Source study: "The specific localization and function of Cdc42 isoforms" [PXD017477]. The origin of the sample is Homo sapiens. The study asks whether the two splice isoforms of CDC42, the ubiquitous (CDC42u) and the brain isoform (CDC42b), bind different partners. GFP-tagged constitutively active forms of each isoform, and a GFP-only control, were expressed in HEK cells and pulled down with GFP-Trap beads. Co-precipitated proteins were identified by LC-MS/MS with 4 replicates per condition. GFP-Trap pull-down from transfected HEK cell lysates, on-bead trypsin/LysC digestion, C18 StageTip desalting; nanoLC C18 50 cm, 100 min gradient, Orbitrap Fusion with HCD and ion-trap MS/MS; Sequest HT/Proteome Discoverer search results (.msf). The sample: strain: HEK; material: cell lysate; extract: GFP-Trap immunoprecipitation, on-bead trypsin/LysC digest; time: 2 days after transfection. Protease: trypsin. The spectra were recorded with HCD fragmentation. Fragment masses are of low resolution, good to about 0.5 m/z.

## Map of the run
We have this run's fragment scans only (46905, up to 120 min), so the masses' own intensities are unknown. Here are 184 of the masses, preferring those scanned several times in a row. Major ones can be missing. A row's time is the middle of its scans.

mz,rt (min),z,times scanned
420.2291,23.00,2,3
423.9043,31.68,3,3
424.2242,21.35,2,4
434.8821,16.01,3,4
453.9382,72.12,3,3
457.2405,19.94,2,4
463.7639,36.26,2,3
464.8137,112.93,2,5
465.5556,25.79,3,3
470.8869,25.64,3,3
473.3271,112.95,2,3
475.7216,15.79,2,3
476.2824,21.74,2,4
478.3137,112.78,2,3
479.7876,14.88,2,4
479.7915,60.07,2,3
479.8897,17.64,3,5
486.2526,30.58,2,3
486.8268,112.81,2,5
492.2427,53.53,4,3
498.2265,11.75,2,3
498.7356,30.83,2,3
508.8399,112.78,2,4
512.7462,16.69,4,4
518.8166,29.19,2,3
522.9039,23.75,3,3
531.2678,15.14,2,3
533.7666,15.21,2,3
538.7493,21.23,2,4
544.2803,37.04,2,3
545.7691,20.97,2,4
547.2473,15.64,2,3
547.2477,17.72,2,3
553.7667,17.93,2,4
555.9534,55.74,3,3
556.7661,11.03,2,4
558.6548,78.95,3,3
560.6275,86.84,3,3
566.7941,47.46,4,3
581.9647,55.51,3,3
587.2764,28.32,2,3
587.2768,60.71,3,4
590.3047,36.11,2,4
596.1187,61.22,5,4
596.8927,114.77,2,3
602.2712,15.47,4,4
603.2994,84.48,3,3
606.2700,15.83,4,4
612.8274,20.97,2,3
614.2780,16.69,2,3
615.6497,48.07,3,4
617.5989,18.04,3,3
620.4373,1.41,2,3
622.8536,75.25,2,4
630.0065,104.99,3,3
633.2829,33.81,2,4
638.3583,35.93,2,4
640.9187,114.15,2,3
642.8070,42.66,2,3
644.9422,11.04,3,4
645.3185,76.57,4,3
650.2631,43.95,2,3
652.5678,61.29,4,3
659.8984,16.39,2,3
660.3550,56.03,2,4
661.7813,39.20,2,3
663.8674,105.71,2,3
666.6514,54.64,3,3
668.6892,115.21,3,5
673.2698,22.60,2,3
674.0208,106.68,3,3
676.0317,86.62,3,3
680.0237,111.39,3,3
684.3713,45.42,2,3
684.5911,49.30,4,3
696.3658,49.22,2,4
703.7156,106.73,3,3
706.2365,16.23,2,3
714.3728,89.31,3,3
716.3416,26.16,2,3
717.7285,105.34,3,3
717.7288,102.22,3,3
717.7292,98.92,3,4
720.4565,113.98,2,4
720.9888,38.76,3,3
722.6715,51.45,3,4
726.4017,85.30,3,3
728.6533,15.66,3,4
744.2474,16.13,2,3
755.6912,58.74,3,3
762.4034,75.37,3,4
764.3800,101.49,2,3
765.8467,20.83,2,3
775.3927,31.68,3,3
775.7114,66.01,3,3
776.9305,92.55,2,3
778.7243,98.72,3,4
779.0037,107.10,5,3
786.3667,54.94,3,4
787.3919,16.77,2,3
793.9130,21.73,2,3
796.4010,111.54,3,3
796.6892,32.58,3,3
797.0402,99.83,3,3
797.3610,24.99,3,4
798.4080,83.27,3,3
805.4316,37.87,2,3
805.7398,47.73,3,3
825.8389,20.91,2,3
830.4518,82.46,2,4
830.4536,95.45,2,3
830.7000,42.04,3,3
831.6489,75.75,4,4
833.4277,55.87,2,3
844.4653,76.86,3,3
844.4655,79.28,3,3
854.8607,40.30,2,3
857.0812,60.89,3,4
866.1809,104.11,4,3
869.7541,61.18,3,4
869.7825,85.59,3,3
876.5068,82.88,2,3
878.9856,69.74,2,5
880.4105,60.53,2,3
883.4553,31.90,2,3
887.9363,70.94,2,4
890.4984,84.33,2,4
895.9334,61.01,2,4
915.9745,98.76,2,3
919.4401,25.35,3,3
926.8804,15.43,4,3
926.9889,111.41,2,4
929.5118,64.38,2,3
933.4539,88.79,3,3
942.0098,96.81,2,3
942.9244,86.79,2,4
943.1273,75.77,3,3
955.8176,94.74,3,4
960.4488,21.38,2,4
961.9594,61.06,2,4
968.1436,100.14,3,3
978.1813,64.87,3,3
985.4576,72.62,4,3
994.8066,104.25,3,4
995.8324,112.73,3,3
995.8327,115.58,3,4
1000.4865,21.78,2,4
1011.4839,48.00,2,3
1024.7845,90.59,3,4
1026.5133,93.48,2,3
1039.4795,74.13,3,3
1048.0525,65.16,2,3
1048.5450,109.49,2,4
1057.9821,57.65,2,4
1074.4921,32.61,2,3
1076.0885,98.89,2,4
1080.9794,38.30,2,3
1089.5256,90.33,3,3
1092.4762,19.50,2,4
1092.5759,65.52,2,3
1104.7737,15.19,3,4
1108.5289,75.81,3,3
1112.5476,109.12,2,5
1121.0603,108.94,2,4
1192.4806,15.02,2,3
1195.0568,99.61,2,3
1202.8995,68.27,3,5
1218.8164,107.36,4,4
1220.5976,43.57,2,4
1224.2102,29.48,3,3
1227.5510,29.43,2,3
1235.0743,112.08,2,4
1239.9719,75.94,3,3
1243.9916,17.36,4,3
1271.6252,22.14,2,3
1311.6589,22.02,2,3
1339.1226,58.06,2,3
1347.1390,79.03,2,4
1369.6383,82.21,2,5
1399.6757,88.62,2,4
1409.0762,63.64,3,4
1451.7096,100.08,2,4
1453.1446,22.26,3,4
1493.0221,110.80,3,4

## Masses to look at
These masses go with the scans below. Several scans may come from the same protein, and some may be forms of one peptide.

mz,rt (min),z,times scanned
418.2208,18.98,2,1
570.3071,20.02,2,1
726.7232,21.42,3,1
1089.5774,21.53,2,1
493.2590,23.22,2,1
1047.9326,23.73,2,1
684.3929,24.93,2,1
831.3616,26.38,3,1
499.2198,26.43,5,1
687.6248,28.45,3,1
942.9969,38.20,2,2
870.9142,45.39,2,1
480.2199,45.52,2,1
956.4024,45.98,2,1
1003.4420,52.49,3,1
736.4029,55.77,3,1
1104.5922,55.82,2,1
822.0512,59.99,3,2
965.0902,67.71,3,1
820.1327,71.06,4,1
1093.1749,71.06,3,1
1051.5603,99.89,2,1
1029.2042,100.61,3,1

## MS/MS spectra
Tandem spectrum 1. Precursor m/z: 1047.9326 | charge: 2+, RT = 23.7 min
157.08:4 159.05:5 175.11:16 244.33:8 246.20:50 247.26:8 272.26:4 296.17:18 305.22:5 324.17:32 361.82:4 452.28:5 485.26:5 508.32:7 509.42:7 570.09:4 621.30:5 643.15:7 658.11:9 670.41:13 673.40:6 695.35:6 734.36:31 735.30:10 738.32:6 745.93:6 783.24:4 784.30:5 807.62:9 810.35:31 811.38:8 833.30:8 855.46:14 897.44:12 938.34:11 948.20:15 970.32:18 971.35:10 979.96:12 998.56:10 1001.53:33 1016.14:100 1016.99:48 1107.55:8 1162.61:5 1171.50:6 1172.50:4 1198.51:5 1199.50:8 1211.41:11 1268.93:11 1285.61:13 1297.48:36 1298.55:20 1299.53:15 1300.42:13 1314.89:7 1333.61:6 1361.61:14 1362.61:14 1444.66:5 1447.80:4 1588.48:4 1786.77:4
Call: HWGAGWDGGHHYPEM[Oxidation]DAR [confident]
Source protein: Cdc42 effector protein 1 (CDC42EP1, Q00587)
Annotated peaks: y1-H2O = 157.08, imm. W = 159.05, y1 = 175.11, y2 = 246.20, a2 = 296.17, b2 = 324.17, b4 = 452.28, y4 = 508.32, b6 = 695.35, y6 = 734.36, y6 isotope = 735.30, b7 = 810.35, b7 isotope = 811.38, y7 = 897.44, y9 = 1171.50, y9 isotope = 1172.50, b11 = 1198.51, y11 = 1285.61, a12 = 1333.61, b12 = 1361.61, b12 isotope = 1362.61

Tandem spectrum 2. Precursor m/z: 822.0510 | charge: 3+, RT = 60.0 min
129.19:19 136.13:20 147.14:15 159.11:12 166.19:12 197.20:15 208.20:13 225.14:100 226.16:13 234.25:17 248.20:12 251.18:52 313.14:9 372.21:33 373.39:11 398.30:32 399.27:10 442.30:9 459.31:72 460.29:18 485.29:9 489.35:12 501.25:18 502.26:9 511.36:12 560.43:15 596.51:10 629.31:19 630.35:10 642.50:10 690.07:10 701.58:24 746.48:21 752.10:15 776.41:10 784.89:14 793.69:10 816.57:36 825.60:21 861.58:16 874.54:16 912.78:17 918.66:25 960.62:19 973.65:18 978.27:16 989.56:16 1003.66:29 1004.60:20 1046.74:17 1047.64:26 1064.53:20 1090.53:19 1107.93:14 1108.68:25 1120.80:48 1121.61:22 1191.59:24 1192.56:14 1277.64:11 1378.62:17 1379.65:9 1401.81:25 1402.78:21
Call: SHFEQWGTLTDCVVMRDPNTK [fairly confident]
Source protein: Heterogeneous nuclear ribonucleoprotein A1 (HNRNPA1, P09651) (or a close relative)
Annotated peaks: y1 = 147.14, imm. W = 159.11, a2 = 197.20, b2 = 225.14, y2 = 248.20, b4++ = 251.18, b3 = 372.21, b3 isotope = 373.39, y4-NH3 = 442.30, y4 = 459.31, y4 isotope = 460.29, b4 = 501.25, b5 = 629.31, b5 isotope = 630.35, y12++ = 690.07, y13++ = 746.48, y15++ = 825.60, y7 = 861.58, y16++ = 918.66, y8 = 960.62, b17++ = 1003.66, y19++ = 1120.80, y11 = 1277.64, y12 = 1378.62, y12 isotope = 1379.65

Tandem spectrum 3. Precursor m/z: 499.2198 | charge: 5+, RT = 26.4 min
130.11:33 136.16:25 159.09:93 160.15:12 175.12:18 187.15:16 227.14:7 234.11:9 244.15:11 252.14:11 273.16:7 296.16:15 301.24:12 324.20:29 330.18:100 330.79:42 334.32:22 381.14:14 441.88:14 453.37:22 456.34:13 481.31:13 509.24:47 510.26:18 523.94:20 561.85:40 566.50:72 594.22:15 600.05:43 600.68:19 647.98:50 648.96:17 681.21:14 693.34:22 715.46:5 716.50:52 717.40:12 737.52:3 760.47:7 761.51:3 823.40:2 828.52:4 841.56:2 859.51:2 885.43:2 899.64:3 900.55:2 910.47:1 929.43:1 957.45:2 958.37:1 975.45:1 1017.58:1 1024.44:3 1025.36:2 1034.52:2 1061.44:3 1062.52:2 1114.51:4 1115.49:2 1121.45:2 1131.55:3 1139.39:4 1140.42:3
Relative to scan 1, this peptide measures about 397.21 Da heavier. Recurring here: scan 1's b2 and y1. Shifted by that mass: scan 1's y6 to 1131.55 (y9 here).
Call: HWGAGWDGGHHYPEMDARQER [confident]
Source protein: Cdc42 effector protein 1 (CDC42EP1, Q00587)
Annotated peaks: imm. Y = 136.16, imm. W = 159.09, y1 = 175.12, a2 = 296.16, b2 = 324.20, y5++ = 330.18, b3 = 381.14, y7++ = 453.37, a5 or b13-H2O+++ = 481.31, b5 = 509.24, b5 isotope = 510.26, y12+++ or b14-H2O+++ = 523.94, y14+++ = 561.85, y9++ = 566.50, b11++ or y15+++ = 600.05, y10++ = 647.98, b12++ or y17+++ = 681.21, y11++ = 716.50, y15++ = 899.64, y8 = 1034.52, b10 = 1061.44, b10 isotope = 1062.52, y9-NH3 = 1114.51, y9-NH3 isotope = 1115.49, y9 = 1131.55

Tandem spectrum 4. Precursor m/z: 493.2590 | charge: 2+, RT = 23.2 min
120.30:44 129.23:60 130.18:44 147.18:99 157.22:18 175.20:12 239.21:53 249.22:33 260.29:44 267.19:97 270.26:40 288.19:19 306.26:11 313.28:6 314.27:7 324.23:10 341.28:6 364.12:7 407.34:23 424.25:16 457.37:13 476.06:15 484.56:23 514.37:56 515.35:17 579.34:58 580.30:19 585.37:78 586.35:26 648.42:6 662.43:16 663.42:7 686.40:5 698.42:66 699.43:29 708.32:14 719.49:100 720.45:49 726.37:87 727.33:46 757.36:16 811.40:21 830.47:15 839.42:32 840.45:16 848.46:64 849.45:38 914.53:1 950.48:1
Call: HEGPSAFLK [confident]
Source protein: Mitochondrial glutamate carrier 1 (SLC25A22, Q9H936)
Annotated peaks: imm. F = 120.30, y1-H2O = 129.23, y1 = 147.18, a2 = 239.21, b2-H2O = 249.22, y2 = 260.29, b2 = 267.19, b3-H2O = 306.26, b3 = 324.23, y3 = 407.34, parent-H2O++ = 484.56, b6 = 579.34, b6 isotope = 580.30, y6 = 662.43, y6 isotope = 663.42, b7-H2O = 708.32, y7 = 719.49, y7 isotope = 720.45, b7 = 726.37, b7 isotope = 727.33, y8-H2O = 830.47, b8 = 839.42, b8 isotope = 840.45, y8 = 848.46, y8 isotope = 849.45

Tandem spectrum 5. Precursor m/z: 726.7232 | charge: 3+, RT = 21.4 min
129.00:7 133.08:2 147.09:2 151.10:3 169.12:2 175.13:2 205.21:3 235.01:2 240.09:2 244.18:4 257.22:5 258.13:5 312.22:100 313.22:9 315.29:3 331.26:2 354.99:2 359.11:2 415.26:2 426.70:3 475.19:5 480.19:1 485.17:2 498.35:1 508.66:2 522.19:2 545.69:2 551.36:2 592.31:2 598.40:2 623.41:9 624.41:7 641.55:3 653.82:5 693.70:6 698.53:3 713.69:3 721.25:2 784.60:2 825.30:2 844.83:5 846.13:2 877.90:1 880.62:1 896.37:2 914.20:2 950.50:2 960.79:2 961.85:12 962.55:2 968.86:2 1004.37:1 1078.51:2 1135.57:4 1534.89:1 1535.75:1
Call: KKPHASVGTHGYMAPEVLQK [fairly confident]
Source protein: G protein-coupled receptor kinase 3 (GRK3, P35626) (or a close relative)
Annotated peaks: y1 = 147.09, y4++ = 244.18, y2-NH3 = 258.13, b12-H2O++ = 623.41, y18+++ = 641.55, y6 = 713.69, y7 = 784.60, y16++ = 844.83, y18++ = 961.85, y10 = 1135.57

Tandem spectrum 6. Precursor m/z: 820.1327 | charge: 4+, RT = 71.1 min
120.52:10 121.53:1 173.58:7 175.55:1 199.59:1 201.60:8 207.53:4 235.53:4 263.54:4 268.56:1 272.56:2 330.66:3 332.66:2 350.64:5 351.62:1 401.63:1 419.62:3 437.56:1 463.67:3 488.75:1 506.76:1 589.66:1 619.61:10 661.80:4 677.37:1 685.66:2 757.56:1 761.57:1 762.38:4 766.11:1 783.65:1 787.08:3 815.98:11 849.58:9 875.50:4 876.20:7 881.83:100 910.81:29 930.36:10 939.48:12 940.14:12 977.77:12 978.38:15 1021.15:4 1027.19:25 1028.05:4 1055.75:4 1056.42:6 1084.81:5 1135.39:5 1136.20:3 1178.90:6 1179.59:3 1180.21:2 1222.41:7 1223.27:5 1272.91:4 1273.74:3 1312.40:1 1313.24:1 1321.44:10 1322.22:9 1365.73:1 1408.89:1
Call: LSFDSSPTSSTDGHSSYGLDSGFCTISRLPR [fairly confident]
Source protein: Cdc42 effector protein 1 (CDC42EP1, Q00587)
Annotated peaks: parent-H2O++++ = 815.98, y17++ = 930.36, y27+++ = 939.48, y28+++ = 977.77, y19++ = 1027.19, y21++ = 1135.39, y22++ = 1178.90, y23++ = 1222.41, y24++ = 1272.91, y25++ = 1321.44

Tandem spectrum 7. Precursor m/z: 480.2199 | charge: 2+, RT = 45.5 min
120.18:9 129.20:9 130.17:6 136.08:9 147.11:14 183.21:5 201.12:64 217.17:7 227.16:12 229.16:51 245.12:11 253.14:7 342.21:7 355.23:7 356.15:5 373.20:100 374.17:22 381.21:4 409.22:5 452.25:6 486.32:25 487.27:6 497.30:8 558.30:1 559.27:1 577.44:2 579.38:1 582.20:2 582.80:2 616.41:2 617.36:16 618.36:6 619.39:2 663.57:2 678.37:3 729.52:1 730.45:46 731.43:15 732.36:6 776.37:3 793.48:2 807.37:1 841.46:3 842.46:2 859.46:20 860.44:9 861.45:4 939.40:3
Call: not identified

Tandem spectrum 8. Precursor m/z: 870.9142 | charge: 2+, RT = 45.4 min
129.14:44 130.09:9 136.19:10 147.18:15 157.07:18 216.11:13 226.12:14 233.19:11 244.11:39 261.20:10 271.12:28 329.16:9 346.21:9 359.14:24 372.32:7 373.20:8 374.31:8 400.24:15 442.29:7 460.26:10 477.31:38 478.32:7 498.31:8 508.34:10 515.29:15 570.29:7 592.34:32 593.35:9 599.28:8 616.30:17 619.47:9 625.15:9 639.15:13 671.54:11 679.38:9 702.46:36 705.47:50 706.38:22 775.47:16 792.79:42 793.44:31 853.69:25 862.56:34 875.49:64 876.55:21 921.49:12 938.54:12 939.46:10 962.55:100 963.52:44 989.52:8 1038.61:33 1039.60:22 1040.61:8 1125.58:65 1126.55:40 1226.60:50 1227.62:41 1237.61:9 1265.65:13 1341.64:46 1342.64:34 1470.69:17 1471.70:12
Call: GVNEDTYSGILDCARK [fairly confident]
Source protein: Mitochondrial glutamate carrier 1 (SLC25A22, Q9H936)
Annotated peaks: a2 = 129.14, imm. Y = 136.19, y1 = 147.18, b2 = 157.07, b3 = 271.12, a4 = 372.32, y3 = 374.31, b4 = 400.24, y4-NH3 = 460.26, y4 = 477.31, y4 isotope = 478.32, b5-NH3 = 498.31, b5 = 515.29, y5 = 592.34, y5 isotope = 593.35, b6-NH3 = 599.28, b6 = 616.30, y12++ = 671.54, y6 = 705.47, y6 isotope = 706.38, y14++ = 792.79, y8 = 875.49, y8 isotope = 876.55, y9 = 962.55, y9 isotope = 963.52, y10 = 1125.58, y10 isotope = 1126.55, y11 = 1226.60, y11 isotope = 1227.62, y12 = 1341.64, y12 isotope = 1342.64, y13 = 1470.69, y13 isotope = 1471.70

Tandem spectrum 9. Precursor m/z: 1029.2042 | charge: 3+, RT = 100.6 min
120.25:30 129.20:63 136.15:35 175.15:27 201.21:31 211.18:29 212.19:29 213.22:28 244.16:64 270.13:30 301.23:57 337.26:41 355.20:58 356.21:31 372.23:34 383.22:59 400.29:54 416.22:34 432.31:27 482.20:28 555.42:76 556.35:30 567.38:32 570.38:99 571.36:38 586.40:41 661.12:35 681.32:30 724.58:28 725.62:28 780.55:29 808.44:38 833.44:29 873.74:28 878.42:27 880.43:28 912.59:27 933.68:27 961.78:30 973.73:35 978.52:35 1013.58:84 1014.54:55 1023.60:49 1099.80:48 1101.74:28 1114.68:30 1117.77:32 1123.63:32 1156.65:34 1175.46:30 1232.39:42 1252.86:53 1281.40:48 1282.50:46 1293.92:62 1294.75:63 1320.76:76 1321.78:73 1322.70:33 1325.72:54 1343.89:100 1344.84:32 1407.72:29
Call: QDGVVSTSIIYFTEHSPPLPPYTPPTLK with an M+1 precursor [leaning] or DQGVVSTSIIYFTEHSPPLPPYTPPTLK with an M+1 precursor [doubtful]
These differ by one swap of neighbours.
Source protein: H(+)/Cl(-) exchange transporter 5 (CLCN5, P51795), if the peptide is right
Annotated peaks under the best match: imm. F = 120.25, y1-H2O = 129.20, imm. Y = 136.15, b2 = 244.16, b3 = 301.23, b4-NH3 = 383.22, b4 = 400.29, b5-NH3 = 482.20, y5 = 555.42, y5 isotope = 556.35, b6 = 586.40, y12++ = 661.12, y17++ = 961.78, y9 = 1013.58, y9 isotope = 1014.54, y19++ = 1099.80, y23++ = 1293.92, y12 = 1320.76, y12 isotope = 1321.78, y13 = 1407.72

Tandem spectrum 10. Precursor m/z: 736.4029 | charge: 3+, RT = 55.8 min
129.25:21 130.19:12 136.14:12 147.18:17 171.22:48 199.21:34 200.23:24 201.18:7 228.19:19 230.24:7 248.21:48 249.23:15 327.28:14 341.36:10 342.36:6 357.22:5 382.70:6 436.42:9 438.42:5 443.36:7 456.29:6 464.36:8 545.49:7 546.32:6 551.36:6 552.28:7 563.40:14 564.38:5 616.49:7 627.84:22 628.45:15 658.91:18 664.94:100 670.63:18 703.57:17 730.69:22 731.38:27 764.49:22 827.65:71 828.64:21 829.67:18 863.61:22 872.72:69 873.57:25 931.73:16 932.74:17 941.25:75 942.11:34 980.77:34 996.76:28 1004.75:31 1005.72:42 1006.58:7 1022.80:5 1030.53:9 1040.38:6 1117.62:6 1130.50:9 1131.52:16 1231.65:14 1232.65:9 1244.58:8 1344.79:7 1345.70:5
Call: VVQHSNVVINLIGRDWETK [confident]
Source protein: NADH dehydrogenase [ubiquinone] 1 alpha subcomplex subunit 9, mitochondrial (NDUFA9, Q16795)
Annotated peaks: y1-H2O = 129.25, y1 = 147.18, a2 = 171.22, b2 = 199.21, y2-H2O = 230.24, y2 = 248.21, b3 = 327.28, b7++ = 382.70, b4 = 464.36, y4-H2O = 545.49, b5 = 551.36, y4 = 563.40, y4 isotope = 564.38, y10++ = 616.49, y16+++ = 627.84, b12++ = 658.91, y17+++ = 670.63, y18+++ = 703.57, parent-H2O+++ = 730.69, b7 = 764.49, b8 = 863.61, y15++ = 872.72, y16++ = 941.25, b17++ = 980.77, y8 or y17++ = 1004.75, y9 = 1117.62, y10 = 1231.65, y10 isotope = 1232.65, y11 = 1344.79, y11 isotope = 1345.70

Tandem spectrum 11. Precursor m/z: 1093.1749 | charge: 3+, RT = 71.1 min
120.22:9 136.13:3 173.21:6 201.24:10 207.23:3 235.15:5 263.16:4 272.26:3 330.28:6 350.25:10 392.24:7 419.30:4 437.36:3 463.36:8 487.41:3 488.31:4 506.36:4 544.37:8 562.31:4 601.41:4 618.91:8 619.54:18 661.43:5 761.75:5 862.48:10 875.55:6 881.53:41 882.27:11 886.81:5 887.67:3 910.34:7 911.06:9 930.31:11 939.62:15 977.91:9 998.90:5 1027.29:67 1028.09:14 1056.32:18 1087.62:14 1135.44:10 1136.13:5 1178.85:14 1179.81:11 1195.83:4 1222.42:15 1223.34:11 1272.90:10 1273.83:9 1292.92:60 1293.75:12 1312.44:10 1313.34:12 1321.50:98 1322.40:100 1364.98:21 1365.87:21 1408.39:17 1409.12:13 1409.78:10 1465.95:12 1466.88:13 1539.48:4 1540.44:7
Same neutral mass as scan 6, in a different charge state and at about the same time. The peaks in common include scan 6's y17++, y19++, y21++, y22++, y23++, y24++ and y25++.
Call: LSFDSSPTSSTDGHSSYGLDSGFCTISRLPR [fairly confident]
Source protein: Cdc42 effector protein 1 (CDC42EP1, Q00587)
Annotated peaks: imm. F = 120.22, imm. Y = 136.13, a2 = 173.21, b2 = 201.24, y2 = 272.26, b3-H2O = 330.28, b4 = 463.36, y15+++ = 562.31, y11++ = 618.91, y25+++ = 881.53, y16++ = 886.81, y26+++ = 910.34, y17++ = 930.31, y18++ = 998.90, y19++ = 1027.29, y21++ = 1135.44, y22++ = 1178.85, y23++ = 1222.42, y24++ = 1272.90, y25++ = 1321.50, y26++ = 1364.98, y27++ = 1408.39, y28++ = 1465.95, y29++ = 1539.48

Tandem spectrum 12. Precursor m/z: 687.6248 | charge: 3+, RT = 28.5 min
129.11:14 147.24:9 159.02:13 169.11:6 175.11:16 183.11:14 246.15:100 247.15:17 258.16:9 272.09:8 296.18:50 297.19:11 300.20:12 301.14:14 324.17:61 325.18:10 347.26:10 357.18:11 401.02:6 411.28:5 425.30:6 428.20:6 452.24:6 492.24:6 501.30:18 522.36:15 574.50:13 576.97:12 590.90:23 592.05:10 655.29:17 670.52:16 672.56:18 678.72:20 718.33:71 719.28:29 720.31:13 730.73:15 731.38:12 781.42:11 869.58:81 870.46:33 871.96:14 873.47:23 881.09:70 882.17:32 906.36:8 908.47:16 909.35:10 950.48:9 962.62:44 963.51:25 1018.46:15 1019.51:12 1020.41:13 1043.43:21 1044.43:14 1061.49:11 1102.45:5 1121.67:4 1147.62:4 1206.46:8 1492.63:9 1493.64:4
Compared with scan 1, the neutral mass is about 34.00 Da lighter. Recurring here: that scan's b2, b4, y1 and y2.
Call: HWGAGWD[Dehydrated]GGHHYPEMDAR [fairly confident]
Source protein: Cdc42 effector protein 1 (CDC42EP1, Q00587)
Annotated peaks: imm. W = 159.02, y1 = 175.11, y2 = 246.15, a2 = 296.18, b2 = 324.17, b8++ = 425.30, b4 = 452.24, y4 = 492.24, b10++ = 522.36, b11++ = 590.90, b12++ = 672.56, y6 = 718.33, y6 isotope = 719.28, y16++ = 869.58, b9 = 906.36, b16++ = 908.47, y17++ = 962.62, y8 = 1018.46, y8 isotope = 1019.51, b10 = 1043.43, b10 isotope = 1044.43

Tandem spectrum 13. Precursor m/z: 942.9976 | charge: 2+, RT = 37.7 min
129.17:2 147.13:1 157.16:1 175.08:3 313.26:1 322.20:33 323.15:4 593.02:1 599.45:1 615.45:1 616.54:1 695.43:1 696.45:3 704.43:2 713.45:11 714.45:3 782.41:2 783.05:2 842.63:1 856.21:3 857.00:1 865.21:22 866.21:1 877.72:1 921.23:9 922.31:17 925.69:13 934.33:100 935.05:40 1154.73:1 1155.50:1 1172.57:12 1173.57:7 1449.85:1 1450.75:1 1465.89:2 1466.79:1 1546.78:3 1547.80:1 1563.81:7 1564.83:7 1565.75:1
Call: RRLTADMISHPLGDFR [fairly confident]
Source protein: Cdc42 effector protein 1 (CDC42EP1, Q00587)
Annotated peaks: a1 = 129.17, y1-H2O = 157.16, y1 = 175.08, b2 = 313.26, y2 = 322.20, b6-H2O = 695.43, b6-NH3 = 696.45, y6 = 704.43, b6 = 713.45, b6 isotope = 714.45, y15++ = 865.21, parent-H2O++ = 934.33, y10 = 1172.57, y10 isotope = 1173.57, b14-NH3 = 1546.78, b14-NH3 isotope = 1547.80, b14 = 1563.81, b14 isotope = 1564.83

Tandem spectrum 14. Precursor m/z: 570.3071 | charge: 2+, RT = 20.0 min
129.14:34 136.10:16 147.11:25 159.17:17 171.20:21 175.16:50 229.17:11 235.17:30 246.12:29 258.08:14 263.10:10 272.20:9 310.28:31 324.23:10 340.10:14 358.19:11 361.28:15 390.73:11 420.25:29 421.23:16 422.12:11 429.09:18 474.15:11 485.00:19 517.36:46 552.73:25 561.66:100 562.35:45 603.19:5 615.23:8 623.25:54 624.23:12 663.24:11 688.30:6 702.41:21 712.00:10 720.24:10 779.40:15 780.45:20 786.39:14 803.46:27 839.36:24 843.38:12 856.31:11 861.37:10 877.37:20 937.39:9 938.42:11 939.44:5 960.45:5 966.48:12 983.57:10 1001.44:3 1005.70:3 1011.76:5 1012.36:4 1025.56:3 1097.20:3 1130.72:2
Call: GLIHSDRWR [confident]
Source protein: Mitochondrial ribonuclease P catalytic subunit (PRORP, O15091)
Annotated peaks: imm. W = 159.17, b2 = 171.20, y1 = 175.16, y2 = 361.28, y3 = 517.36, parent-H2O++ = 561.66, y4-NH3 = 615.23, b6 = 623.25, b6 isotope = 624.23, y5-NH3 = 702.41, b7 = 779.40, y6 = 856.31

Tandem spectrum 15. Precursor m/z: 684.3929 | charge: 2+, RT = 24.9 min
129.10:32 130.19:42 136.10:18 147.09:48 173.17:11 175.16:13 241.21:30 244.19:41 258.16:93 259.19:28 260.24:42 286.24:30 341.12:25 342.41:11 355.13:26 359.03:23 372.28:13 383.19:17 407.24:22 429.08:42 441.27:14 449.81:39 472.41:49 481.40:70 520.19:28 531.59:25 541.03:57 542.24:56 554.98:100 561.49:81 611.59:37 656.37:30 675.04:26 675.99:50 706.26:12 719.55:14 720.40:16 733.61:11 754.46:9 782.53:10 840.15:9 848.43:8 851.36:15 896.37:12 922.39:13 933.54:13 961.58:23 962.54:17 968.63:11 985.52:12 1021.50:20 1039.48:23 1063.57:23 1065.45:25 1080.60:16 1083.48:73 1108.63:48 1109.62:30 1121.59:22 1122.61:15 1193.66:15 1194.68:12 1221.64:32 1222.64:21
Compared with scan 4, the neutral mass is about 382.27 Da heavier. Recurring here: scan 4's y1, y2, y3, y7 and y8. Moved by the same mass: scan 4's b3 to 706.26 (b6 here), b6 to 961.58 (b9 here), b7 to 1108.63 (b10 here), b8 to 1221.64 (b11 here).
Call: ILRHEGPSAFLK [confident]
Source protein: Mitochondrial glutamate carrier 1 (SLC25A22, Q9H936)
Annotated peaks: y1-H2O = 129.10, y1 = 147.09, y2 = 260.24, a3 = 355.13, b3 = 383.19, y3 = 407.24, b9++ = 481.40, b4 = 520.19, b10++ = 554.98, b11++ = 611.59, b6 = 706.26, y7 = 719.55, y8 = 848.43, b9 = 961.58, b9 isotope = 962.54, y9 = 985.52, b10 = 1108.63, b10 isotope = 1109.62, b11 = 1221.64, b11 isotope = 1222.64

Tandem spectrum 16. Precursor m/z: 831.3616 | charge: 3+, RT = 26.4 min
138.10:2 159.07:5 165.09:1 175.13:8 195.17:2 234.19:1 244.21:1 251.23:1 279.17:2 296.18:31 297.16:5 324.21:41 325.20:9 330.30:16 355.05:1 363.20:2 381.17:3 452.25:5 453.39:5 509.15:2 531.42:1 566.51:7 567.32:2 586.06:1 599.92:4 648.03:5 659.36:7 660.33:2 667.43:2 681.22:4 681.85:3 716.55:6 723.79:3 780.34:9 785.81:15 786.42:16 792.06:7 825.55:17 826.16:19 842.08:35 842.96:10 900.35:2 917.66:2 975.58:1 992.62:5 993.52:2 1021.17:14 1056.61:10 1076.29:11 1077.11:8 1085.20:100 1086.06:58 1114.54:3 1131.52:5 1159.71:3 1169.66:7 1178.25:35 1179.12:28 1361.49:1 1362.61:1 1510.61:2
The same neutral mass as scan 3, in a different charge state and at about the same time. Recurring here: that scan's b2, b3, y1, y5++, y9, y9++, y10++ and y11++.
Call: HWGAGWDGGHHYPEMDARQER [confident]
Source protein: Cdc42 effector protein 1 (CDC42EP1, Q00587)
Annotated peaks: imm. W = 159.07, y1 = 175.13, a2 = 296.18, b2 = 324.21, y5++ = 330.30, b3-H2O = 363.20, b3 = 381.17, b4 = 452.25, y9++ = 566.51, y10++ = 648.03, y5 = 659.36, y5 isotope = 660.33, y11++ = 716.55, y19+++ = 723.79, y20+++ or b14-H2O++ = 785.81, parent-H2O+++ = 825.55, y14++ = 842.08, y16++ = 992.62, y17++ = 1021.17, y18++ = 1056.61, y19-H2O++ or y19-NH3++ = 1076.29, y19++ = 1085.20, y9-NH3 = 1114.54, y9 = 1131.52, b20++ = 1159.71, y20++ = 1178.25, b12 = 1361.49, b12 isotope = 1362.61

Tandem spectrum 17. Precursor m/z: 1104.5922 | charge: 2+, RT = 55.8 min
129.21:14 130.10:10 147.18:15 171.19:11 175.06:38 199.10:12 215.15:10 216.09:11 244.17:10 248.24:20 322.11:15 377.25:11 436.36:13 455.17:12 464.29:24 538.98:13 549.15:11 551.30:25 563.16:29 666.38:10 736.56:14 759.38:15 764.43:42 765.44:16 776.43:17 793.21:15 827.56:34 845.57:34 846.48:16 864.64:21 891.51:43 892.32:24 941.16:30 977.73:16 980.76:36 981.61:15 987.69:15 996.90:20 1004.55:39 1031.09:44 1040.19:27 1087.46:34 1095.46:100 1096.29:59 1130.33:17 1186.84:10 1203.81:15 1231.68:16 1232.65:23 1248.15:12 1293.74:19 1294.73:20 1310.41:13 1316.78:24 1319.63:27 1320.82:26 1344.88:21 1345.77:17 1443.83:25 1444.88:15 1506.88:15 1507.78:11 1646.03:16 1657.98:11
Compared with scan 10, this peptide measures about 0.98 Da heavier. Shared peaks include scan 10's b2, b4, b5, y1, y2, y10 and y11.
Call: VVQHSN[Deamidated]VVINLIGRDWETK [fairly confident]
Source protein: NADH dehydrogenase [ubiquinone] 1 alpha subcomplex subunit 9, mitochondrial (NDUFA9, Q16795)
Annotated peaks: y1-H2O = 129.21, y1 = 147.18, a2 = 171.19, b2 = 199.10, y2 = 248.24, y3 = 377.25, a4 = 436.36, b4 = 464.29, b5 = 551.30, b6 = 666.38, b7 = 765.44, y7 = 891.51, y7 isotope = 892.32, y8 = 1004.55, parent-H2O++ = 1095.46, y10 = 1231.68, y11 = 1344.88, y11 isotope = 1345.77, y12 = 1443.83, y12 isotope = 1444.88, b15 = 1646.03, y14 = 1657.98

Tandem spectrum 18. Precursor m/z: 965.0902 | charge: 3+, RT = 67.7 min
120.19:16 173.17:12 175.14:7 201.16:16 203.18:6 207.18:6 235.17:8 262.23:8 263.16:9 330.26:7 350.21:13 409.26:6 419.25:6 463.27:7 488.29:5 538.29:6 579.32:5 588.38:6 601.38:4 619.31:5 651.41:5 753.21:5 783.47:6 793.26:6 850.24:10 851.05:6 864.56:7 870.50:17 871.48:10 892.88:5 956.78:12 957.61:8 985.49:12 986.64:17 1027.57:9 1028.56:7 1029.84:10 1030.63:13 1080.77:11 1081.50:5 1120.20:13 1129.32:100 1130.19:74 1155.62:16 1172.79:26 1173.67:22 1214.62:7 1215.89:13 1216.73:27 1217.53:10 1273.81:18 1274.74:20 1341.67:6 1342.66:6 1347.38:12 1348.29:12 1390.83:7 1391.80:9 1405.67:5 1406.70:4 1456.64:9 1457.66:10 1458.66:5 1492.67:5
Call: LSFDSSPTSSTD[-18.0106]GHSSYGLDSGFCTISR [doubtful] or LSFDSSPTSS[-18.0106]TDGHSSYGLDSGFCTISR [doubtful] or LSFDSSPTSST[-18.0106]DGHSSYGLDSGFCTISR [doubtful] or LSFDSSPTSSTDGHS[-18.0106]SYGLDSGFCTISR [doubtful]
Positional isomers that this scan does not fully resolve.
Source protein: Cdc42 effector protein 1 (CDC42EP1, Q00587), if the peptide is right
Annotated peaks under the best match: imm. F = 120.19, a2 = 173.17, y1 = 175.14, b2 = 201.16, y2 = 262.23, b3-H2O = 330.26, b4 = 463.27, y5 = 579.32, b6-H2O = 619.31, y22+++ = 753.21, y7 = 783.47, y8 = 870.50, y8 isotope = 871.48, y9 = 985.49, y19++ = 986.64, y20++ = 1029.84, y21++ = 1080.77, y10-NH3 = 1081.50, y22-H2O++ = 1120.20, y22++ = 1129.32, y11 = 1155.62, y23++ = 1172.79, y24++ = 1215.89, y25++ = 1273.81, y26++ = 1347.38, y27++ = 1390.83, y13 = 1405.67, y13 isotope = 1406.70, y14 = 1492.67

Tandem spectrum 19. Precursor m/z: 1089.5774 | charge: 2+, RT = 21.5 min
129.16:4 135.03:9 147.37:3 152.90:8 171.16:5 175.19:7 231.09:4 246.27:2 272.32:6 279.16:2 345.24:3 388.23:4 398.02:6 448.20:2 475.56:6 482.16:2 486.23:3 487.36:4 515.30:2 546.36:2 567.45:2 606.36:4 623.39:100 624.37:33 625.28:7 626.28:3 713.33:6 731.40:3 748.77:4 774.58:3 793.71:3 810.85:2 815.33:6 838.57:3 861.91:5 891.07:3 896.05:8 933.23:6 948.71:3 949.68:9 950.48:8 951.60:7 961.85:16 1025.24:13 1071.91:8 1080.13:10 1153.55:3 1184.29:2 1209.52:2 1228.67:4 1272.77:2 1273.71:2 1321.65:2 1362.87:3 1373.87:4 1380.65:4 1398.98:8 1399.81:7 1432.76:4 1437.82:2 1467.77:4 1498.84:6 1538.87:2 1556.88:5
Call: KKPHASVGTHGYMAPEVLQK [fairly confident]
Source protein: G protein-coupled receptor kinase 3 (GRK3, P35626) (or a close relative)
Annotated peaks: y1-H2O = 129.16, y3 = 388.23, y4 = 487.36, b12-H2O++ = 623.39, y6 = 713.33, b7-NH3 = 731.40, y18++ = 961.85, y19++ or b10-H2O = 1025.24, parent-H2O++ = 1080.13, y11 = 1272.77, y11 isotope = 1273.71, y12 = 1373.87, a14 = 1437.82

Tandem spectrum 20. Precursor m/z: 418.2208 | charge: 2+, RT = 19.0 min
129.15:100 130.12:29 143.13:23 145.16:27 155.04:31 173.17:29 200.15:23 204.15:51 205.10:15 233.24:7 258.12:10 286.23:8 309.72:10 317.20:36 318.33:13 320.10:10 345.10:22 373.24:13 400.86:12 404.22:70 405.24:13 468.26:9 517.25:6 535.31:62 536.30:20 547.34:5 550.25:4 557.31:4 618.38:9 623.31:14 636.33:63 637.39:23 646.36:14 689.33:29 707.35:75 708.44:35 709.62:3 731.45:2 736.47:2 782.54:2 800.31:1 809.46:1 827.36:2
Call: GAATMSLGK [confident]
Source protein: Cdc42 effector protein 1 (CDC42EP1, Q00587)
Annotated peaks: b2 or y1-H2O = 129.15, b3 = 200.15, y2 = 204.15, y6-H2O++ = 309.72, y3 = 317.20, y4 = 404.22, y4 isotope = 405.24, y5-H2O = 517.25, y5 = 535.31, y5 isotope = 536.30, y6-H2O = 618.38, y6 = 636.33, y6 isotope = 637.39, b8 = 689.33, y7 = 707.35, y7 isotope = 708.44

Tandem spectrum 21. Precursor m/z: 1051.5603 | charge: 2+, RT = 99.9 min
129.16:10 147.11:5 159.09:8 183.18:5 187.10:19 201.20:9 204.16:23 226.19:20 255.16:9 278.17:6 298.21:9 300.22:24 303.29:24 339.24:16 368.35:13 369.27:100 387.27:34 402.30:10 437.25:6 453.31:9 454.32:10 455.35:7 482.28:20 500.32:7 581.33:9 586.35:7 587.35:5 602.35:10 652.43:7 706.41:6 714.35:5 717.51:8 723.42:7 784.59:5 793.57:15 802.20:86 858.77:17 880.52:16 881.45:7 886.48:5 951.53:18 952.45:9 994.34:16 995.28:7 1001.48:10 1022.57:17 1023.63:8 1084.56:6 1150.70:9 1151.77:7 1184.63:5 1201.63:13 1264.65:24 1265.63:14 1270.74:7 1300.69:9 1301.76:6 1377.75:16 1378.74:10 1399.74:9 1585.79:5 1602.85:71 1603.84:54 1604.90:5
Call: N[Deamidated]AISLPQLNQAAYDSLVVGK [confident]
Source protein: Cdc42 effector protein 1 (CDC42EP1, Q00587)
Annotated peaks: y1-H2O = 129.16, y1 = 147.11, a2 = 159.09, b2 = 187.10, y2 = 204.16, b3 = 300.22, y3 = 303.29, b4-H2O = 369.27, b4 = 387.27, y4 = 402.30, b5-H2O = 482.28, b5 = 500.32, y6 = 602.35, y7 = 717.51, y15++ = 802.20, y16++ = 858.77, y8 = 880.52, y8 isotope = 881.45, y9 = 951.53, y19++ = 994.34, y10 = 1022.57, y10 isotope = 1023.63, y11 = 1150.70, y12 = 1264.65, y12 isotope = 1265.63, y13 = 1377.75, y13 isotope = 1378.74, y15-NH3 = 1585.79, y15 = 1602.85, y15 isotope = 1603.84

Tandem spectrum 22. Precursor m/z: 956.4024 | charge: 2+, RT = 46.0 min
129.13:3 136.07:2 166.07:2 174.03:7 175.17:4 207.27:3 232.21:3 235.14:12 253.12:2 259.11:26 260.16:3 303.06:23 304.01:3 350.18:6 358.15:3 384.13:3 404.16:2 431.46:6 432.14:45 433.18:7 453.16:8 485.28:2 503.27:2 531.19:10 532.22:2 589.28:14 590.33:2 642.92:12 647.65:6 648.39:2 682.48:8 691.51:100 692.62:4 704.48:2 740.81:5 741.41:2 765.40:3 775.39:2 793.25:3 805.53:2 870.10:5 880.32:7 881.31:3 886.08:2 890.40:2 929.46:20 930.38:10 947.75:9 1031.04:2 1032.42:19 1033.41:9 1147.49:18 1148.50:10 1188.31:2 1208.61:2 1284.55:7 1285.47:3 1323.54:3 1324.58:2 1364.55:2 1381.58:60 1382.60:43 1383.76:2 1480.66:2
Call: [+42.0106]-MEEVPHDCPGADSAQAGR [fairly confident]
Source protein: Cytosolic Fe-S cluster assembly factor NUBP1 (NUBP1, P53384)
Annotated peaks: b1 = 174.03, y2 = 232.21, b2 or y3 = 303.06, a3 = 404.16, b3 = 432.14, b3 isotope = 433.18, y5-NH3 = 485.28, a4 = 503.27, b4 = 531.19, b4 isotope = 532.22, y6 = 589.28, y6 isotope = 590.33, y13++ = 642.92, y14-H2O++ = 682.48, y14++ = 691.51, y7 = 704.48, y15++ = 740.81, b6 = 765.40, y8 = 775.39, y17++ = 870.10, b7 = 880.32, b7 isotope = 881.31, y10 = 929.46, y10 isotope = 930.38, y11 = 1032.42, y11 isotope = 1033.41, y12 = 1147.49, y12 isotope = 1148.50, y13 = 1284.55, y13 isotope = 1285.47, b12 = 1323.54, b12 isotope = 1324.58, y14-NH3 = 1364.55, y14 = 1381.58, y14 isotope = 1382.60, y15 = 1480.66

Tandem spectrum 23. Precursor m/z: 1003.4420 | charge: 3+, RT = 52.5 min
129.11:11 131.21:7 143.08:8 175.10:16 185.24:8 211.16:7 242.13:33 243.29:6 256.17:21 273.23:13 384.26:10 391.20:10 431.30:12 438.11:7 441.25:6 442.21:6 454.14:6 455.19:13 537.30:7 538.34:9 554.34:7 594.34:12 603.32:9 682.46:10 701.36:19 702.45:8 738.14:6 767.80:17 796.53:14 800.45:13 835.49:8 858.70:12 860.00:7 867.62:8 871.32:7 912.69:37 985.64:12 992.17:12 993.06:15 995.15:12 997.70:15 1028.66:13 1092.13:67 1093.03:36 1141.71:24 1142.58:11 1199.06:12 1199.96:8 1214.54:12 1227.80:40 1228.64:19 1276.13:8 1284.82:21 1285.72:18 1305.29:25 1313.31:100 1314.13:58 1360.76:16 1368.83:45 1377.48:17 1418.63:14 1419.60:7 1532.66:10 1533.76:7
Call: AAIQGNGDVGAAAATAHNGFSCS[-18.0106]NCSM[+15.9949]LSER [doubtful] or AAIQGNGDVGAAAATAHNGFS[-18.0106]CSNCSM[+15.9949]LSER [doubtful] or AAIQGNGDVGAAAATAHNGFSCSNCS[-18.0106]M[+15.9949]LSER [doubtful]
Positional isomers that this scan does not fully resolve.
Source protein: SUN domain-containing protein 1 (SUN1, O94901), if the peptide is right
Annotated peaks under the best match: b2 = 143.08, y1 = 175.10, b3 = 256.17, b4 = 384.26, y3 = 391.20, b5 = 441.25, b10++ = 442.21, b6-H2O = 537.30, b6-NH3 = 538.34, b7-H2O = 594.34, y6 = 738.14, y15++ = 835.49, y16++ = 871.32, parent-H2O+++ = 997.70, y22++ = 1092.13, y23++ = 1141.71, y24++ = 1199.06, y11 = 1214.54, y25++ = 1227.80, y26++ = 1284.82, y27++ = 1313.31, y28++ = 1377.48, y13 = 1418.63, y13 isotope = 1419.60, y14 = 1532.66, y14 isotope = 1533.76

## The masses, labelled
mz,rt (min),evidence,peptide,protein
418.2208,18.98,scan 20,GAATMSLGK,CDC42EP1
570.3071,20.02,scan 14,GLIHSDRWR,PRORP
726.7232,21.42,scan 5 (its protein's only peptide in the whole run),KKPHASVGTHGYMAPEVLQK,GRK3 (or a close relative) (rests on one peptide)
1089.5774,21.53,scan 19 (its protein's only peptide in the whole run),KKPHASVGTHGYMAPEVLQK,GRK3 (or a close relative) (rests on one peptide)
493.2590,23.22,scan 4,HEGPSAFLK,SLC25A22
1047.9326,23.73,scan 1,HWGAGWDGGHHYPEM[Oxidation]DAR,CDC42EP1
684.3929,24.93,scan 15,ILRHEGPSAFLK,SLC25A22
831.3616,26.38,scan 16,HWGAGWDGGHHYPEMDARQER,CDC42EP1
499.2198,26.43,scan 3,HWGAGWDGGHHYPEMDARQER,CDC42EP1
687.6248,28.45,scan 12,HWGAGWD[Dehydrated]GGHHYPEMDAR,CDC42EP1
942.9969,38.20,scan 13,RRLTADMISHPLGDFR,CDC42EP1
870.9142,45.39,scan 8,GVNEDTYSGILDCARK,SLC25A22
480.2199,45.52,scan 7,no label,-
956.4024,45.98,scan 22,[+42.0106]-MEEVPHDCPGADSAQAGR,NUBP1
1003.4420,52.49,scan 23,AAIQGNGDVGAAAATAHNGFSCS[-18.0106]NCSM[+15.9949]LSER (only a guess),"SUN1, if the peptide is right"
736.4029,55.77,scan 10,VVQHSNVVINLIGRDWETK,NDUFA9
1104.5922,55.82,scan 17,VVQHSN[Deamidated]VVINLIGRDWETK,NDUFA9
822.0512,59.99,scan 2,SHFEQWGTLTDCVVMRDPNTK,HNRNPA1 (or a close relative)
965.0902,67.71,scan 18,LSFDSSPTSSTD[-18.0106]GHSSYGLDSGFCTISR (only a guess),"CDC42EP1, if the peptide is right"
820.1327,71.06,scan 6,LSFDSSPTSSTDGHSSYGLDSGFCTISRLPR,CDC42EP1
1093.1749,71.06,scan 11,LSFDSSPTSSTDGHSSYGLDSGFCTISRLPR,CDC42EP1
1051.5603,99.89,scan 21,N[Deamidated]AISLPQLNQAAYDSLVVGK,CDC42EP1
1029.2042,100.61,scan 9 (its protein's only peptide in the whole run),QDGVVSTSIIYFTEHSPPLPPYTPPTLK with an M+1 precursor (uncertain),"CLCN5, if the peptide is right (rests on one peptide)"

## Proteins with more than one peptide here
- Scans 1, 3, 6, 11, 12, 13, 16, 20 and 21: 6 peptides of Cdc42 effector protein 1 (CDC42EP1, Q00587). These scans cover residues 9-17, 31-46, 118-168 and 320-340 of its 391 residues. Scan 18 may belong here too.
- Scans 4, 8 and 15: 3 peptides of Mitochondrial glutamate carrier 1 (SLC25A22, Q9H936). These scans cover residues 259-286 of its 323 residues.